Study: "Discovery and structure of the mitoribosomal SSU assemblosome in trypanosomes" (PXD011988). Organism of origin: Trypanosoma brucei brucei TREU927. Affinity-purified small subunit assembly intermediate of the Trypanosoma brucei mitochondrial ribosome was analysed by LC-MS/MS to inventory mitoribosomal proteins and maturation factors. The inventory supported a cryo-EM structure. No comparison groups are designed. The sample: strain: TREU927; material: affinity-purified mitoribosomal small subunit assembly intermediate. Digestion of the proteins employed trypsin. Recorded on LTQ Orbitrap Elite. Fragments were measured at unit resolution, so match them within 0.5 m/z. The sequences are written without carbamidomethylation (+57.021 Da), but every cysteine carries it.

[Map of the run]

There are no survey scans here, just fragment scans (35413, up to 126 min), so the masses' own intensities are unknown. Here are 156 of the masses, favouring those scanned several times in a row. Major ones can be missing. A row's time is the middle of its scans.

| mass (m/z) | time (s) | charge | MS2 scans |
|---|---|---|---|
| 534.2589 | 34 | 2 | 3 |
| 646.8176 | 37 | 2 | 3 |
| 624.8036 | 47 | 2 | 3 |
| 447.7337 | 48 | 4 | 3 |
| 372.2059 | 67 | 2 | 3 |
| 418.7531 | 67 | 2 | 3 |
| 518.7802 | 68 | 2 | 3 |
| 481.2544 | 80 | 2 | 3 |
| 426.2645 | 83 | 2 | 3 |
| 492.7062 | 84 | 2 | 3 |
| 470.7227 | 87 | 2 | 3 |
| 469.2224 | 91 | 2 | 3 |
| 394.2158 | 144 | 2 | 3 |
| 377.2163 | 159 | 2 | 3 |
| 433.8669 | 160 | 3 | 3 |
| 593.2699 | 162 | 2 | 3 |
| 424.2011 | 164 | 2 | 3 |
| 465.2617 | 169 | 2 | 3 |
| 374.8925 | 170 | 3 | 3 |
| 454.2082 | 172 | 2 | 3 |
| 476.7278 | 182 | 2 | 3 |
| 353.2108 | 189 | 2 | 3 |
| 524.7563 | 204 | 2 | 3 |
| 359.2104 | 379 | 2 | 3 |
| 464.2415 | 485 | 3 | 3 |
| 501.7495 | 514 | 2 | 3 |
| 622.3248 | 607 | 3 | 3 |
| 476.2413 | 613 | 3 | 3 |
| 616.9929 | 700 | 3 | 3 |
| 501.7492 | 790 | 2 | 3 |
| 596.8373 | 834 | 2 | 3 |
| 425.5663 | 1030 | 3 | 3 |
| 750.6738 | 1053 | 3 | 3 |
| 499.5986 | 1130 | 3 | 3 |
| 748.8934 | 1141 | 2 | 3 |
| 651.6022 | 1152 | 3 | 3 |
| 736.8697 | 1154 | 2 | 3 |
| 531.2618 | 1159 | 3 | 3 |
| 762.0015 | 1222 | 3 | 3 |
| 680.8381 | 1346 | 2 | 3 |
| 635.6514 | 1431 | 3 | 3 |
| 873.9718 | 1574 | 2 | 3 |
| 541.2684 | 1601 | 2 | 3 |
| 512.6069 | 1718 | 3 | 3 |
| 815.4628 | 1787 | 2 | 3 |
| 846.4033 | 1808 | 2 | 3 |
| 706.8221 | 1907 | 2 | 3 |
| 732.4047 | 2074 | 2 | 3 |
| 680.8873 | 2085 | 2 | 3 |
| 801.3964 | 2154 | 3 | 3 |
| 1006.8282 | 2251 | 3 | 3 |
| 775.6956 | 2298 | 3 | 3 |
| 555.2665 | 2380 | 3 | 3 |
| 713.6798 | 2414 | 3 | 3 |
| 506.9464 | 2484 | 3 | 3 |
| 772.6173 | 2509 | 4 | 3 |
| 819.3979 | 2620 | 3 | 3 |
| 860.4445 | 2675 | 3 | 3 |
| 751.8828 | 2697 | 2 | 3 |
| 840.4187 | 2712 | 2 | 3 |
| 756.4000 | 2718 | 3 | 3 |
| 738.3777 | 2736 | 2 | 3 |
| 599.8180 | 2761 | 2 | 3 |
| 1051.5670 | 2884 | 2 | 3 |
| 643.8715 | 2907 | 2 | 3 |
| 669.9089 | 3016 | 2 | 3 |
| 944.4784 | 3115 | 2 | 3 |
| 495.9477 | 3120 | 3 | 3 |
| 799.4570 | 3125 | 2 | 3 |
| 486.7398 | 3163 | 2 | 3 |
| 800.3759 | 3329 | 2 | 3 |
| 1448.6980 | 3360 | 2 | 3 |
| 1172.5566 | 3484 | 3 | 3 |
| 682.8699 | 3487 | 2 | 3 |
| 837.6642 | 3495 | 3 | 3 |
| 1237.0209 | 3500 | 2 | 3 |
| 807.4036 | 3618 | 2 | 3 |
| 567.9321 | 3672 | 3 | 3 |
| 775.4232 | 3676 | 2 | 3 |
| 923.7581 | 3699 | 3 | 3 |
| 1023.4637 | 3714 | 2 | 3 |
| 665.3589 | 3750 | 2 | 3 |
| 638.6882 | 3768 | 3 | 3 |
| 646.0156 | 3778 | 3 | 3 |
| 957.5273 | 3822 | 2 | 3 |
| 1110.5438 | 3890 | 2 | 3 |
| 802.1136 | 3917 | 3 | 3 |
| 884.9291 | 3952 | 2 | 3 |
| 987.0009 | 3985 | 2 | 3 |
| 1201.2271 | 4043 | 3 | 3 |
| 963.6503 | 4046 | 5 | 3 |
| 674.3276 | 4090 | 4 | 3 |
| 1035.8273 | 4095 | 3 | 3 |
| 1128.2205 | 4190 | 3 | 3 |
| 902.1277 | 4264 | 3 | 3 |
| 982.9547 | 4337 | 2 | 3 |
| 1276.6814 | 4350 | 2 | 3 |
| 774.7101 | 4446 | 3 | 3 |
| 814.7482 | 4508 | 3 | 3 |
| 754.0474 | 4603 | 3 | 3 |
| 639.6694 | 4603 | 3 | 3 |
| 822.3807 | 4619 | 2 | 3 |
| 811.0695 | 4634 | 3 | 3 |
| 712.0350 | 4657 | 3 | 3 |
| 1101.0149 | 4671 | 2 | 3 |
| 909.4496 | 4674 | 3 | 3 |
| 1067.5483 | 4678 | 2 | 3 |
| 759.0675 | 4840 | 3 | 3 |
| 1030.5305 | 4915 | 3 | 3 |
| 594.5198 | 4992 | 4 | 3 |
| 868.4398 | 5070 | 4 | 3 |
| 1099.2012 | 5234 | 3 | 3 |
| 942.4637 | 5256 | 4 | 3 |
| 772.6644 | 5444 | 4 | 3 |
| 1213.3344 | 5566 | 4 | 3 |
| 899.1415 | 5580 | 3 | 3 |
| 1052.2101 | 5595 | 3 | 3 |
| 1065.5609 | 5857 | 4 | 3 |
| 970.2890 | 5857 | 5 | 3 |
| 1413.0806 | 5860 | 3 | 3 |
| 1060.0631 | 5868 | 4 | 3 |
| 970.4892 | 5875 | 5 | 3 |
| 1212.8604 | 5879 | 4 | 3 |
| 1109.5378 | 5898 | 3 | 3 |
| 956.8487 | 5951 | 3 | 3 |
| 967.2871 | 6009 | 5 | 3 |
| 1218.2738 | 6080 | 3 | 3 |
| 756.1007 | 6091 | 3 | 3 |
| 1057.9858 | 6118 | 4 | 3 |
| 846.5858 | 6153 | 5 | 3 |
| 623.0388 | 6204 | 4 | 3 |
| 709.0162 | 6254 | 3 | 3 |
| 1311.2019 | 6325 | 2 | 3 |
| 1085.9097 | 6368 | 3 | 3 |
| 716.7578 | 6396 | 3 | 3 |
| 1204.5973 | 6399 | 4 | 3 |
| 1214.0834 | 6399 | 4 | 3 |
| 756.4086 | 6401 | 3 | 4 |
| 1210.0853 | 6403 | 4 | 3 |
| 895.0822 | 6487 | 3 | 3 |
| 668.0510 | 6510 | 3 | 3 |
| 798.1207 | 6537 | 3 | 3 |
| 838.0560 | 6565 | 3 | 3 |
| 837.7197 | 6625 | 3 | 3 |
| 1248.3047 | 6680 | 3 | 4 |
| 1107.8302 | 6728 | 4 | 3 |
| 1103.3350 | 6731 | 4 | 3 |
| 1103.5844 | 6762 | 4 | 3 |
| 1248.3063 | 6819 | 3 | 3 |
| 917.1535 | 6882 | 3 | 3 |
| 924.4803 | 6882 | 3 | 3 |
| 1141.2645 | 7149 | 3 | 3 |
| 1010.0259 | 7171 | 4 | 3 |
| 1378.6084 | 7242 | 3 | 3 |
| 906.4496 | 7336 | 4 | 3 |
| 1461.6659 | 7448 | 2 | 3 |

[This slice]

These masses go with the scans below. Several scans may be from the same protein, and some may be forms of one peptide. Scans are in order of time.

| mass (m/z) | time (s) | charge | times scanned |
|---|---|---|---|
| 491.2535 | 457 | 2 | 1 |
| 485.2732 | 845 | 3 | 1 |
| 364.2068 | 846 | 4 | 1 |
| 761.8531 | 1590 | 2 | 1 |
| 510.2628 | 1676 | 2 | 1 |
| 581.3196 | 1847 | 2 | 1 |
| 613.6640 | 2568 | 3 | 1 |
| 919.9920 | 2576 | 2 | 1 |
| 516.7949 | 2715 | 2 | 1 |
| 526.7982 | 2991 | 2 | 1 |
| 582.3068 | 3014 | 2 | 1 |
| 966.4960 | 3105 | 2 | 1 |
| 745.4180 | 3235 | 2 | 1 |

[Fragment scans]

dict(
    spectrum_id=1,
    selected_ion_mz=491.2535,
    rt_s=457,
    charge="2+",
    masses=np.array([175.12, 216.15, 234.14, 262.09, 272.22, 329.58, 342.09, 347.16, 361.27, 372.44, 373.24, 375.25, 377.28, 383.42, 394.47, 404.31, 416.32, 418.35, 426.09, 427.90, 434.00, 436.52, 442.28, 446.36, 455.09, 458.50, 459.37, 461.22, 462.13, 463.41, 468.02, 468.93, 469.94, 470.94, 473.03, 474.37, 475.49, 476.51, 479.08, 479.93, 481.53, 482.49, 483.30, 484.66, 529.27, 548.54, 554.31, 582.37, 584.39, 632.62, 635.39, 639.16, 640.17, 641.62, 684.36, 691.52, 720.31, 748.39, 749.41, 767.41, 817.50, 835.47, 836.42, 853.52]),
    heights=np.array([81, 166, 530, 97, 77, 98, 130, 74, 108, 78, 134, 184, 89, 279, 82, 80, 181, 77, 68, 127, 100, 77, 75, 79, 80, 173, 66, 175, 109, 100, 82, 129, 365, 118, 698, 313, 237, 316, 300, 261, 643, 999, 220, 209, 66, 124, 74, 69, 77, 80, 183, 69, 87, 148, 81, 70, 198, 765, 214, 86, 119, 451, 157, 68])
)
Suggested sequence: SERDFLSK
Certainty: 65%
What each peak is: 216.15: y2-H2O; 234.14: y2; 347.16: y3; 373.24: b3; 383.42: y6^2; 418.35: b7^2; 482.49: precursor-H2O^2; 635.39: b5; 748.39: b6; 749.41: b6 M+1; 817.50: b7-H2O; 835.47: b7; 836.42: b7 M+1

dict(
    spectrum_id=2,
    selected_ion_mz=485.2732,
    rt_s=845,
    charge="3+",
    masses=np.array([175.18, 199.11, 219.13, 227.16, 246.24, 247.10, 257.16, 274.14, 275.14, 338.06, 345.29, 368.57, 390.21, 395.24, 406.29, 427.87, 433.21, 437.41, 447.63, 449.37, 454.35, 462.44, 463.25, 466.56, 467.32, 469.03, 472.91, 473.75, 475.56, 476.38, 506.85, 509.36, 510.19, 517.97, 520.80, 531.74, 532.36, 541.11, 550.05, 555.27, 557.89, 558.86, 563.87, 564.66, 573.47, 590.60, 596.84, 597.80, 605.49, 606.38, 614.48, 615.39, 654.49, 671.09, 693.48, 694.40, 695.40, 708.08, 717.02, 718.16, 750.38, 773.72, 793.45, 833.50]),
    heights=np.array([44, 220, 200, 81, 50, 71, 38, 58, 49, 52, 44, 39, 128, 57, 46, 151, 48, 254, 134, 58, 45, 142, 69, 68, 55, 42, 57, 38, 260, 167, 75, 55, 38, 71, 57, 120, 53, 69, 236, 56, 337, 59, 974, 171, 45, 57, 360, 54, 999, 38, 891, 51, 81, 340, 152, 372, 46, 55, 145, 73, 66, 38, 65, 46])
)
Suggested sequence: LIEHKDEIMVVK
Certainty: 99%
What each peak is: 199.11: a2; 227.16: b2; 246.24: y2; 345.29: y3; 447.63: y11^3; 550.05: y9^2; 614.48: y10^2; 654.49: b11^2; 671.09: y11^2; 833.50: y7

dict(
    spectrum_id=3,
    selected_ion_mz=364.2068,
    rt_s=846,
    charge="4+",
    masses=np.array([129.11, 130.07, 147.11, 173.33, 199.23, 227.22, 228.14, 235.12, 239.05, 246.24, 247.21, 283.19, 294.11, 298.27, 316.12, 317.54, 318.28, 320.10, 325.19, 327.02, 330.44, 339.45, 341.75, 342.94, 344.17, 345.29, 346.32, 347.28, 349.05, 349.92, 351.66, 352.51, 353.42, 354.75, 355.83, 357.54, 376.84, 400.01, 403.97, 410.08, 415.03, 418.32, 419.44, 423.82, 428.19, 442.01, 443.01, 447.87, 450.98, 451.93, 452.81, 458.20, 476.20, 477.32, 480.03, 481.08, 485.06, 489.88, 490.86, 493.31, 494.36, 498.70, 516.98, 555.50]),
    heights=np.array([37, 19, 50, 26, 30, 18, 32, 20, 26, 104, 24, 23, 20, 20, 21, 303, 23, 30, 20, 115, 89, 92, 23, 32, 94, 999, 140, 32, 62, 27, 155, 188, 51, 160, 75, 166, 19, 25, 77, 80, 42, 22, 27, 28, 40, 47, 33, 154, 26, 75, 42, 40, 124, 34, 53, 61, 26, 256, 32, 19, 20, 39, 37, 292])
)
The same neutral mass as scan 2, in a different charge state and at about the same time. Shared peaks include scan 2's y2, y3 and y11^3.
Suggested sequence: LIEHKDEIMVVK
Certainty: 99%
What each peak is: 147.11: y1; 246.24: y2; 345.29: y3; 410.08: y10^3; 447.87: y11^3; 476.20: y4; 477.32: y4 M+1; 489.88: b8^2; 555.50: b9^2

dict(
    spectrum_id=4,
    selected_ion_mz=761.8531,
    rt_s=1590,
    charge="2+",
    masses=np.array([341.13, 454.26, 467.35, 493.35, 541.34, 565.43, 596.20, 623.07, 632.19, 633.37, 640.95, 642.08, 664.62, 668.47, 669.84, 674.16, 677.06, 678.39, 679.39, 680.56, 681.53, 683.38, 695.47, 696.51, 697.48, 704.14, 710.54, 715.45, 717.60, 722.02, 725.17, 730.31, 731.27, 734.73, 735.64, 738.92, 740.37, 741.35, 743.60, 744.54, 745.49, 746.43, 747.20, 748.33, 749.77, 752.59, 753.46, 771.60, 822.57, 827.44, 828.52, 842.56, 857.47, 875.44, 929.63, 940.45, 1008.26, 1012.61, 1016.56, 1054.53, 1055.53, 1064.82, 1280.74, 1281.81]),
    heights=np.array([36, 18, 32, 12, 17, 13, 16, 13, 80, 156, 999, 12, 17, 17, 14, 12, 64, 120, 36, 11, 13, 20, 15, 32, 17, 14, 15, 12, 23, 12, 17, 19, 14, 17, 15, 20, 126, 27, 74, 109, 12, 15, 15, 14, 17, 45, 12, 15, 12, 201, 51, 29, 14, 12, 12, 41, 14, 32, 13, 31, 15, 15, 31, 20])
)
Suggested sequence: ELPENLSGSEYER
Certainty: 99%
What each peak is: 467.35: y3; 640.95: y11^2; 678.39: b6-H2O; 683.38: y5; 696.51: b6; 697.48: b6 M+1; 740.37: y6; 741.35: y6 M+1; 827.44: y7; 828.52: y7 M+1; 940.45: y8; 1054.53: y9; 1055.53: y9 M+1; 1280.74: y11; 1281.81: y11 M+1

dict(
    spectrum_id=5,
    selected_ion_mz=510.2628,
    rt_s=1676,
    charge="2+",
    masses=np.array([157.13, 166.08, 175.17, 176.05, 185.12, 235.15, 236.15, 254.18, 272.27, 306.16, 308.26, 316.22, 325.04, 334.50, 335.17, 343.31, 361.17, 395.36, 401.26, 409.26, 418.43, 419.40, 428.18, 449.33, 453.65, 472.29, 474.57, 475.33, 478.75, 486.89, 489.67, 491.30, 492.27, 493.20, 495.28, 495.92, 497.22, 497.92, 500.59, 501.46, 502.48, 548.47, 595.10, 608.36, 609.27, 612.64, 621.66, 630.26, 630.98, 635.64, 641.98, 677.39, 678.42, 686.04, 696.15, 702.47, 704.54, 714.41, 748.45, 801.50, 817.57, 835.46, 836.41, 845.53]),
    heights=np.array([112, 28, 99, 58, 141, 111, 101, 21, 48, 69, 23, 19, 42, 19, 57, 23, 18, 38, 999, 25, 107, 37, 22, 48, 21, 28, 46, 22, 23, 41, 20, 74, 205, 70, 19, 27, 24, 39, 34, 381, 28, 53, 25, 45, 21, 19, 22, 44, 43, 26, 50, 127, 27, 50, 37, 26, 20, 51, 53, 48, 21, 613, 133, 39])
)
Suggested sequence: AISAEELMR
Certainty: 99%
What each peak is: 157.13: y1-H2O or a2; 175.17: y1; 185.12: b2; 254.18: b3-H2O; 272.27: b3; 306.16: y2; 343.31: b4; 401.26: y3-H2O; 418.43: y7^2; 472.29: b5; 501.46: precursor-H2O^2; 677.39: y5; 678.42: y5 M+1; 714.41: b7; 748.45: y6; 835.46: y7; 836.41: y7 M+1; 845.53: b8

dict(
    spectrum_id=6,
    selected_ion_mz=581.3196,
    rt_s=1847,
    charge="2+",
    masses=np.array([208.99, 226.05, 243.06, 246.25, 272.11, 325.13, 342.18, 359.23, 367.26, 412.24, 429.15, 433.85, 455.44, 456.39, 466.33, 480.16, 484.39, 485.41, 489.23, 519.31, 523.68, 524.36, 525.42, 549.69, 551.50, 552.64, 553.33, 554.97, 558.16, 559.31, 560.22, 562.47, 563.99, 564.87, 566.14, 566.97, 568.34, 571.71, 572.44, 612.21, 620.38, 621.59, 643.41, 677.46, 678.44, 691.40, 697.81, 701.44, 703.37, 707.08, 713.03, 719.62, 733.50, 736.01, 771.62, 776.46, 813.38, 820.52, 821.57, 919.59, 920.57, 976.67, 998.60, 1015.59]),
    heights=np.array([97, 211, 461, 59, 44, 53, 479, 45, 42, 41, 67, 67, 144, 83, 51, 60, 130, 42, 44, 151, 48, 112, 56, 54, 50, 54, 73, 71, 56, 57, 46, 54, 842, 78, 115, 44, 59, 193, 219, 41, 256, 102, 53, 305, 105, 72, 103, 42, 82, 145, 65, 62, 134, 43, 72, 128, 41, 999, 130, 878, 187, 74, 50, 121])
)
Suggested sequence: LASLVGMQDVK via the M+1 peak
Certainty: 90%
What each peak is: 246.25: y2; 272.11: b3; 367.26: b4-H2O; 466.33: b5-H2O; 484.39: b5; 485.41: b5 M+1; 489.23: y4; 524.36: y10^2; 571.71: precursor-H2O^2; 620.38: y5; 677.46: y6; 678.44: y6 M+1; 776.46: y7; 976.67: y9

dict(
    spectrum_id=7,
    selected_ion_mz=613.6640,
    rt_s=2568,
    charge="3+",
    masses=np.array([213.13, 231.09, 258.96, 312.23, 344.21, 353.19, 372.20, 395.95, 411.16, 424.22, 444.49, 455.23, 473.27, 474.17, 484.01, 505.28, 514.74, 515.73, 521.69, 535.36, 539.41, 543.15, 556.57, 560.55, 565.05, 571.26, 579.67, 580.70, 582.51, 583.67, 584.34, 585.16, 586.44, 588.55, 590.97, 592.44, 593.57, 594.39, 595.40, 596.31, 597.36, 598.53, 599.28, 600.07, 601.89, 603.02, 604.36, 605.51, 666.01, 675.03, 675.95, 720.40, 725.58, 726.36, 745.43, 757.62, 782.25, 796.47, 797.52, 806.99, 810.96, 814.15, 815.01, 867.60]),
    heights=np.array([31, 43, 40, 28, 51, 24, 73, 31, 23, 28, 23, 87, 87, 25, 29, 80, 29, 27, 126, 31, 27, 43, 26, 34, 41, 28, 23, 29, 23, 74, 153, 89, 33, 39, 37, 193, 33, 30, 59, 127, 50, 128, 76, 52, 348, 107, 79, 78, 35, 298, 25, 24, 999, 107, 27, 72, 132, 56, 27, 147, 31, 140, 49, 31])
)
Suggested sequence: EFITEPIAAASIGQVHR
Certainty: 99%
What each peak is: 312.23: y2; 372.20: b3-H2O; 411.16: y3; 473.27: b4-H2O; 474.17: b4-H2O M+1; 505.28: y10^2; 539.41: y4; 596.31: y5; 597.36: y5 M+1; 675.03: y13^2; 725.58: y14^2; 782.25: y15^2; 796.47: y7; 797.52: y7 M+1; 867.60: y8

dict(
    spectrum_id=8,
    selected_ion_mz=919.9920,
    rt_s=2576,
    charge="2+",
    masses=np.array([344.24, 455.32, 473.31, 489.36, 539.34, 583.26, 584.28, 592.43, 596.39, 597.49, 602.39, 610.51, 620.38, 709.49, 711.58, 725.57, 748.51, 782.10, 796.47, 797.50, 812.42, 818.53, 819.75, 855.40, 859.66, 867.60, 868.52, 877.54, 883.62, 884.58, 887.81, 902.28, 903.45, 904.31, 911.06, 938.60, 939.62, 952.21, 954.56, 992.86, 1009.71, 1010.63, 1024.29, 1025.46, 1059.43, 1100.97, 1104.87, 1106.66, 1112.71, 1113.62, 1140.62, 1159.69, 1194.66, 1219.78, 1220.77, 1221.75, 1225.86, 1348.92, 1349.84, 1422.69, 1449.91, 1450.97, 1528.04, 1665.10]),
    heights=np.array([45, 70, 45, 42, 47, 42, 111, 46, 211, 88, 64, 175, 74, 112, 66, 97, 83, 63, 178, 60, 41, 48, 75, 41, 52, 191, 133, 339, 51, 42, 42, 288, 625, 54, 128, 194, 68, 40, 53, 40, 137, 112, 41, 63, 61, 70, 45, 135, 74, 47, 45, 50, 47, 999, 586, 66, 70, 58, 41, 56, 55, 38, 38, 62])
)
The same neutral mass as scan 7, at another charge and at about the same time. Recurring here: that scan's y4, y5, y7, y8, y14^2 and y15^2.
Suggested sequence: EFITEPIAAASIGQVHR
Certainty: 99%
What each peak is: 473.31: b4-H2O; 539.34: y4; 592.43: a5; 596.39: y5; 597.49: y5 M+1; 602.39: b5-H2O; 610.51: y12^2; 620.38: b5; 709.49: y6; 725.57: y14^2; 782.10: y15^2; 796.47: y7; 797.50: y7 M+1; 812.42: b7-H2O; 867.60: y8; 868.52: y8 M+1; 883.62: b8-H2O; 911.06: precursor-H2O^2; 938.60: y9; 939.62: y9 M+1; 954.56: b9-H2O; 1009.71: y10; 1010.63: y10 M+1; 1112.71: b11-H2O; 1219.78: y12; 1220.77: y12 M+1; 1225.86: b12-H2O; 1348.92: y13; 1349.84: y13 M+1; 1449.91: y14; 1450.97: y14 M+1

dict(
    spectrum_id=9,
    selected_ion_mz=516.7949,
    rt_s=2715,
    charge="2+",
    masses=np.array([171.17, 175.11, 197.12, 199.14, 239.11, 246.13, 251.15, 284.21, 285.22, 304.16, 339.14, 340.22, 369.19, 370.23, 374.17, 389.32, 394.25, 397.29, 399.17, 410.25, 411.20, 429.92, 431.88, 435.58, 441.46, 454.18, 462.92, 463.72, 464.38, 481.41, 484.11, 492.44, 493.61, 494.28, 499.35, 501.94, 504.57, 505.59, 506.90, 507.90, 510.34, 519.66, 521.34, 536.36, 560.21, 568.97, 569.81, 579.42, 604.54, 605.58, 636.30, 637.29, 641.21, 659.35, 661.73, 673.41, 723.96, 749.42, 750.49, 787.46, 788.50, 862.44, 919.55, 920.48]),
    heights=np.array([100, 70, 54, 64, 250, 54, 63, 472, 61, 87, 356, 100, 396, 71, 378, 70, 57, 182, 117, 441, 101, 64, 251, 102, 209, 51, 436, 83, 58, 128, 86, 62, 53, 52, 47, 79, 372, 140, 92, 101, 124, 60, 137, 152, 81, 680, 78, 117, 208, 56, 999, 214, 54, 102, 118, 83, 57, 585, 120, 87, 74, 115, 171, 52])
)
Suggested sequence: IGLIDFGAAR
Certainty: 99%
What each peak is: 171.17: b2; 175.11: y1; 246.13: y2; 284.21: b3; 374.17: y4; 397.29: b4; 431.88: y8^2; 494.28: b5-H2O; 507.90: precursor-H2O^2; 521.34: y5; 636.30: y6; 637.29: y6 M+1; 659.35: b6; 749.42: y7; 750.49: y7 M+1; 787.46: b8; 862.44: y8; 919.55: y9; 920.48: y9 M+1

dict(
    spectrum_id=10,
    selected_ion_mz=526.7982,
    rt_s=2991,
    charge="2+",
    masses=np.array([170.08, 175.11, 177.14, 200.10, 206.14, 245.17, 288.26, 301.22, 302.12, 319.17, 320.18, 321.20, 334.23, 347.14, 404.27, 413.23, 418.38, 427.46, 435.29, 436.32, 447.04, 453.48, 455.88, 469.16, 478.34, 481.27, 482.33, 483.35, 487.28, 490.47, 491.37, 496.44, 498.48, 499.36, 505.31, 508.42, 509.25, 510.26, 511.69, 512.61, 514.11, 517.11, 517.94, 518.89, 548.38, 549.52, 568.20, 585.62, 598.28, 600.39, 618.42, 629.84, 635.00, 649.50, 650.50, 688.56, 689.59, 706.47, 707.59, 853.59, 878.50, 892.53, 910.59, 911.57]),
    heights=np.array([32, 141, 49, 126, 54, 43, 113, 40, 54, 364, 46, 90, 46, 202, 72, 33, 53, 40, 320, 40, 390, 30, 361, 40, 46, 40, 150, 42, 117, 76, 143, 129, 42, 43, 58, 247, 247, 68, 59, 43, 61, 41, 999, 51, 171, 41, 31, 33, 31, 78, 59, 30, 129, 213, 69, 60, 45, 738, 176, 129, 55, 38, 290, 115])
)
Suggested sequence: AAGFGTLFLR
Certainty: 99%
What each peak is: 175.11: y1; 200.10: b3; 288.26: y2; 319.17: a4; 347.14: b4; 404.27: b5; 435.29: y3; 436.32: y3 M+1; 455.88: y8^2; 482.33: y9-H2O^2; 487.28: b6-H2O; 491.37: y9^2; 505.31: b6; 517.94: precursor-H2O^2; 548.38: y4; 549.52: y4 M+1; 600.39: b7-H2O; 618.42: b7; 649.50: y5; 650.50: y5 M+1; 706.47: y6; 707.59: y6 M+1; 853.59: y7; 878.50: b9; 892.53: y8-H2O; 910.59: y8; 911.57: y8 M+1

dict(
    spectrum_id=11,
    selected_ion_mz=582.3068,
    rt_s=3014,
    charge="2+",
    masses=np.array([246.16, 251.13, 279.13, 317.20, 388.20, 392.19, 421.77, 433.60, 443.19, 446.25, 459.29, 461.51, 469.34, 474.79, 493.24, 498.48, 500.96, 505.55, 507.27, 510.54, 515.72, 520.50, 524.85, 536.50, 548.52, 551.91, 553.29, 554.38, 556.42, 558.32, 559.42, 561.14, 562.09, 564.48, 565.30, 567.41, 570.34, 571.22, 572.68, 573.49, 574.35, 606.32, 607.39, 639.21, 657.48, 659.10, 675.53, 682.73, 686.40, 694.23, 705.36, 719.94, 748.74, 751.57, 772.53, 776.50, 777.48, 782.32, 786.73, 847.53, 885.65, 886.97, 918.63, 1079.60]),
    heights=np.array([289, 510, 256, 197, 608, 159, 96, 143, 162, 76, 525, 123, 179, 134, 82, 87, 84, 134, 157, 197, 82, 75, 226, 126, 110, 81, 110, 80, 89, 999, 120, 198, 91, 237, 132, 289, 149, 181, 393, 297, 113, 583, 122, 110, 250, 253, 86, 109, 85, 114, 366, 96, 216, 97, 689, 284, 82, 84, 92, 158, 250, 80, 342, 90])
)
Suggested sequence: DYLDVVAAAAR
Certainty: 99%
What each peak is: 246.16: y2; 251.13: a2; 279.13: b2; 317.20: y3; 388.20: y4; 392.19: b3; 459.29: y5; 507.27: b4; 524.85: y10^2; 558.32: y6; 559.42: y6 M+1; 606.32: b5; 607.39: b5 M+1; 657.48: y7; 705.36: b6; 772.53: y8; 776.50: b7; 777.48: b7 M+1; 847.53: b8; 885.65: y9; 918.63: b9

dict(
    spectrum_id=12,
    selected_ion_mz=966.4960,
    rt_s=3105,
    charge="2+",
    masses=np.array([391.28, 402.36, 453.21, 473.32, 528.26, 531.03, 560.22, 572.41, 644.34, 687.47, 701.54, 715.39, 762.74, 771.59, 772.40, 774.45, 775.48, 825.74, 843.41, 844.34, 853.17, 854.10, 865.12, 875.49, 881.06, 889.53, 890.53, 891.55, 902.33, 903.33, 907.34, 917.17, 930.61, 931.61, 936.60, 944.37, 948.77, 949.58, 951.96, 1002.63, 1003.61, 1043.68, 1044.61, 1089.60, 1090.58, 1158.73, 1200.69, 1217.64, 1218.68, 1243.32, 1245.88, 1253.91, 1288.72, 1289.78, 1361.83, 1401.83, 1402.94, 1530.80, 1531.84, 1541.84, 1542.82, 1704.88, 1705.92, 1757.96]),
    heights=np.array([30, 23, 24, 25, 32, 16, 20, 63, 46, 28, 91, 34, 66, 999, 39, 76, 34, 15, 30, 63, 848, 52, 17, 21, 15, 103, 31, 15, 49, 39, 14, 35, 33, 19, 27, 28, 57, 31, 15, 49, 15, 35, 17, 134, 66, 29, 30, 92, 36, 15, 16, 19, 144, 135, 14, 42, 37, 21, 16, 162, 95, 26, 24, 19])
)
Suggested sequence: VQYPGVAQSIDSDVANLR
Certainty: 99%
What each peak is: 391.28: b3; 402.36: y3; 473.32: y4; 528.26: b5-NH3; 572.41: y5; 644.34: b6; 715.39: b7; 771.59: y15^2; 774.45: y7; 775.48: y7 M+1; 843.41: b8; 853.17: y16^2; 889.53: y8; 890.53: y8 M+1; 917.17: y17^2; 930.61: b9; 931.61: b9 M+1; 1002.63: y9; 1003.61: y9 M+1; 1043.68: b10; 1044.61: b10 M+1; 1089.60: y10; 1090.58: y10 M+1; 1158.73: b11; 1200.69: y11-NH3; 1217.64: y11; 1218.68: y11 M+1; 1288.72: y12; 1289.78: y12 M+1; 1530.80: b15; 1531.84: b15 M+1; 1541.84: y15; 1542.82: y15 M+1; 1704.88: y16; 1705.92: y16 M+1; 1757.96: b17

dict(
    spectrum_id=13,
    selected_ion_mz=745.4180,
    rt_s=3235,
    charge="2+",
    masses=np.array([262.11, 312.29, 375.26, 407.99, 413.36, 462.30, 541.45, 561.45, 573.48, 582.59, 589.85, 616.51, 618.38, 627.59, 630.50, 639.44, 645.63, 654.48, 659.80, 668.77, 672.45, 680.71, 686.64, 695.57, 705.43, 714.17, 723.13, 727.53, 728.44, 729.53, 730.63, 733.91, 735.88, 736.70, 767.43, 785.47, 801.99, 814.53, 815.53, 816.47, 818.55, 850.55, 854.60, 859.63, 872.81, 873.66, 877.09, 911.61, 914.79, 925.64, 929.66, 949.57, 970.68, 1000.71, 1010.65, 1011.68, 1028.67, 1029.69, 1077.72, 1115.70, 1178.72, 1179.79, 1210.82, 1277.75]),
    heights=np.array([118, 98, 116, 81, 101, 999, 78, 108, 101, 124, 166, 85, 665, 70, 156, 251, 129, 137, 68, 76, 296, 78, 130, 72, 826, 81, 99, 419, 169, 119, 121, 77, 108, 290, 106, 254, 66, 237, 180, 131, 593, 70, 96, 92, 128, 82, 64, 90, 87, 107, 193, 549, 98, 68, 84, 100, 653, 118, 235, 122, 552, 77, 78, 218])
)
Suggested sequence: VLVTQMLSGVSIDK
Certainty: 99%
What each peak is: 262.11: y2; 312.29: b3; 375.26: y3; 413.36: b4; 462.30: y4; 541.45: b5; 561.45: y5; 589.85: y11^2; 618.38: y6; 639.44: y12^2; 654.48: b6-H2O; 672.45: b6; 705.43: y7; 736.70: precursor-H2O^2; 767.43: b7-H2O; 785.47: b7; 818.55: y8; 854.60: b8-H2O; 911.61: b9-H2O; 929.66: b9; 949.57: y9; 1000.71: a10; 1010.65: b10-H2O; 1011.68: b10-NH3; 1028.67: b10; 1029.69: b10 M+1; 1077.72: y10; 1115.70: b11; 1178.72: y11; 1179.79: y11 M+1; 1210.82: b12-H2O; 1277.75: y12

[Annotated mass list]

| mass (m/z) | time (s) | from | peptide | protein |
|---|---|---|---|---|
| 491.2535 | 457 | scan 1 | SERDFLSK (uncertain) | Thioredoxin domain-containing protein (Q389F2), if the peptide is right |
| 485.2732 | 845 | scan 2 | LIEHKDEIMVVK | Thioredoxin domain-containing protein (Q389F2) |
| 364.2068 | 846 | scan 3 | LIEHKDEIMVVK | Thioredoxin domain-containing protein (Q389F2) |
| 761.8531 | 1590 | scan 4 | ELPENLSGSEYER | Thioredoxin domain-containing protein (Q389F2) |
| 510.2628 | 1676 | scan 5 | AISAEELMR | Thioredoxin domain-containing protein (Q389F2) |
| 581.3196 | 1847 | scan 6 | LASLVGMQDVK via the M+1 peak | ABC1 protein, putative (Q389Y6) |
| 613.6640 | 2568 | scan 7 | EFITEPIAAASIGQVHR | ABC1 protein, putative (Q389Y6) |
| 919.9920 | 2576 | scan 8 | EFITEPIAAASIGQVHR | ABC1 protein, putative (Q389Y6) |
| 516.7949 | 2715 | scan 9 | IGLIDFGAAR | ABC1 protein, putative (Q389Y6) |
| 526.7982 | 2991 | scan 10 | AAGFGTLFLR | ABC1 protein, putative (Q389Y6) |
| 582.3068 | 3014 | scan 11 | DYLDVVAAAAR | ABC1 protein, putative (Q389Y6) |
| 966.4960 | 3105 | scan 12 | VQYPGVAQSIDSDVANLR | ABC1 protein, putative (Q389Y6) |
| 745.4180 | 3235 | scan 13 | VLVTQMLSGVSIDK | ABC1 protein, putative (Q389Y6) |

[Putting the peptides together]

- Scans 2, 3, 4 and 5: 3 peptides of Thioredoxin domain-containing protein (Tb10.389.1880, Q389F2). These scans cover residues 14-26, 63-74 and 146-154 of its 167 residues. Scan 1 may belong here too.
- Scans 6, 7, 8, 9, 10, 11, 12 and 13: 7 peptides of ABC1 protein, putative (Tb10.6k15.0390, Q389Y6). These scans cover residues 138-147, 240-256, 274-291, 360-384, 423-432 and 441-451 of its 564 residues.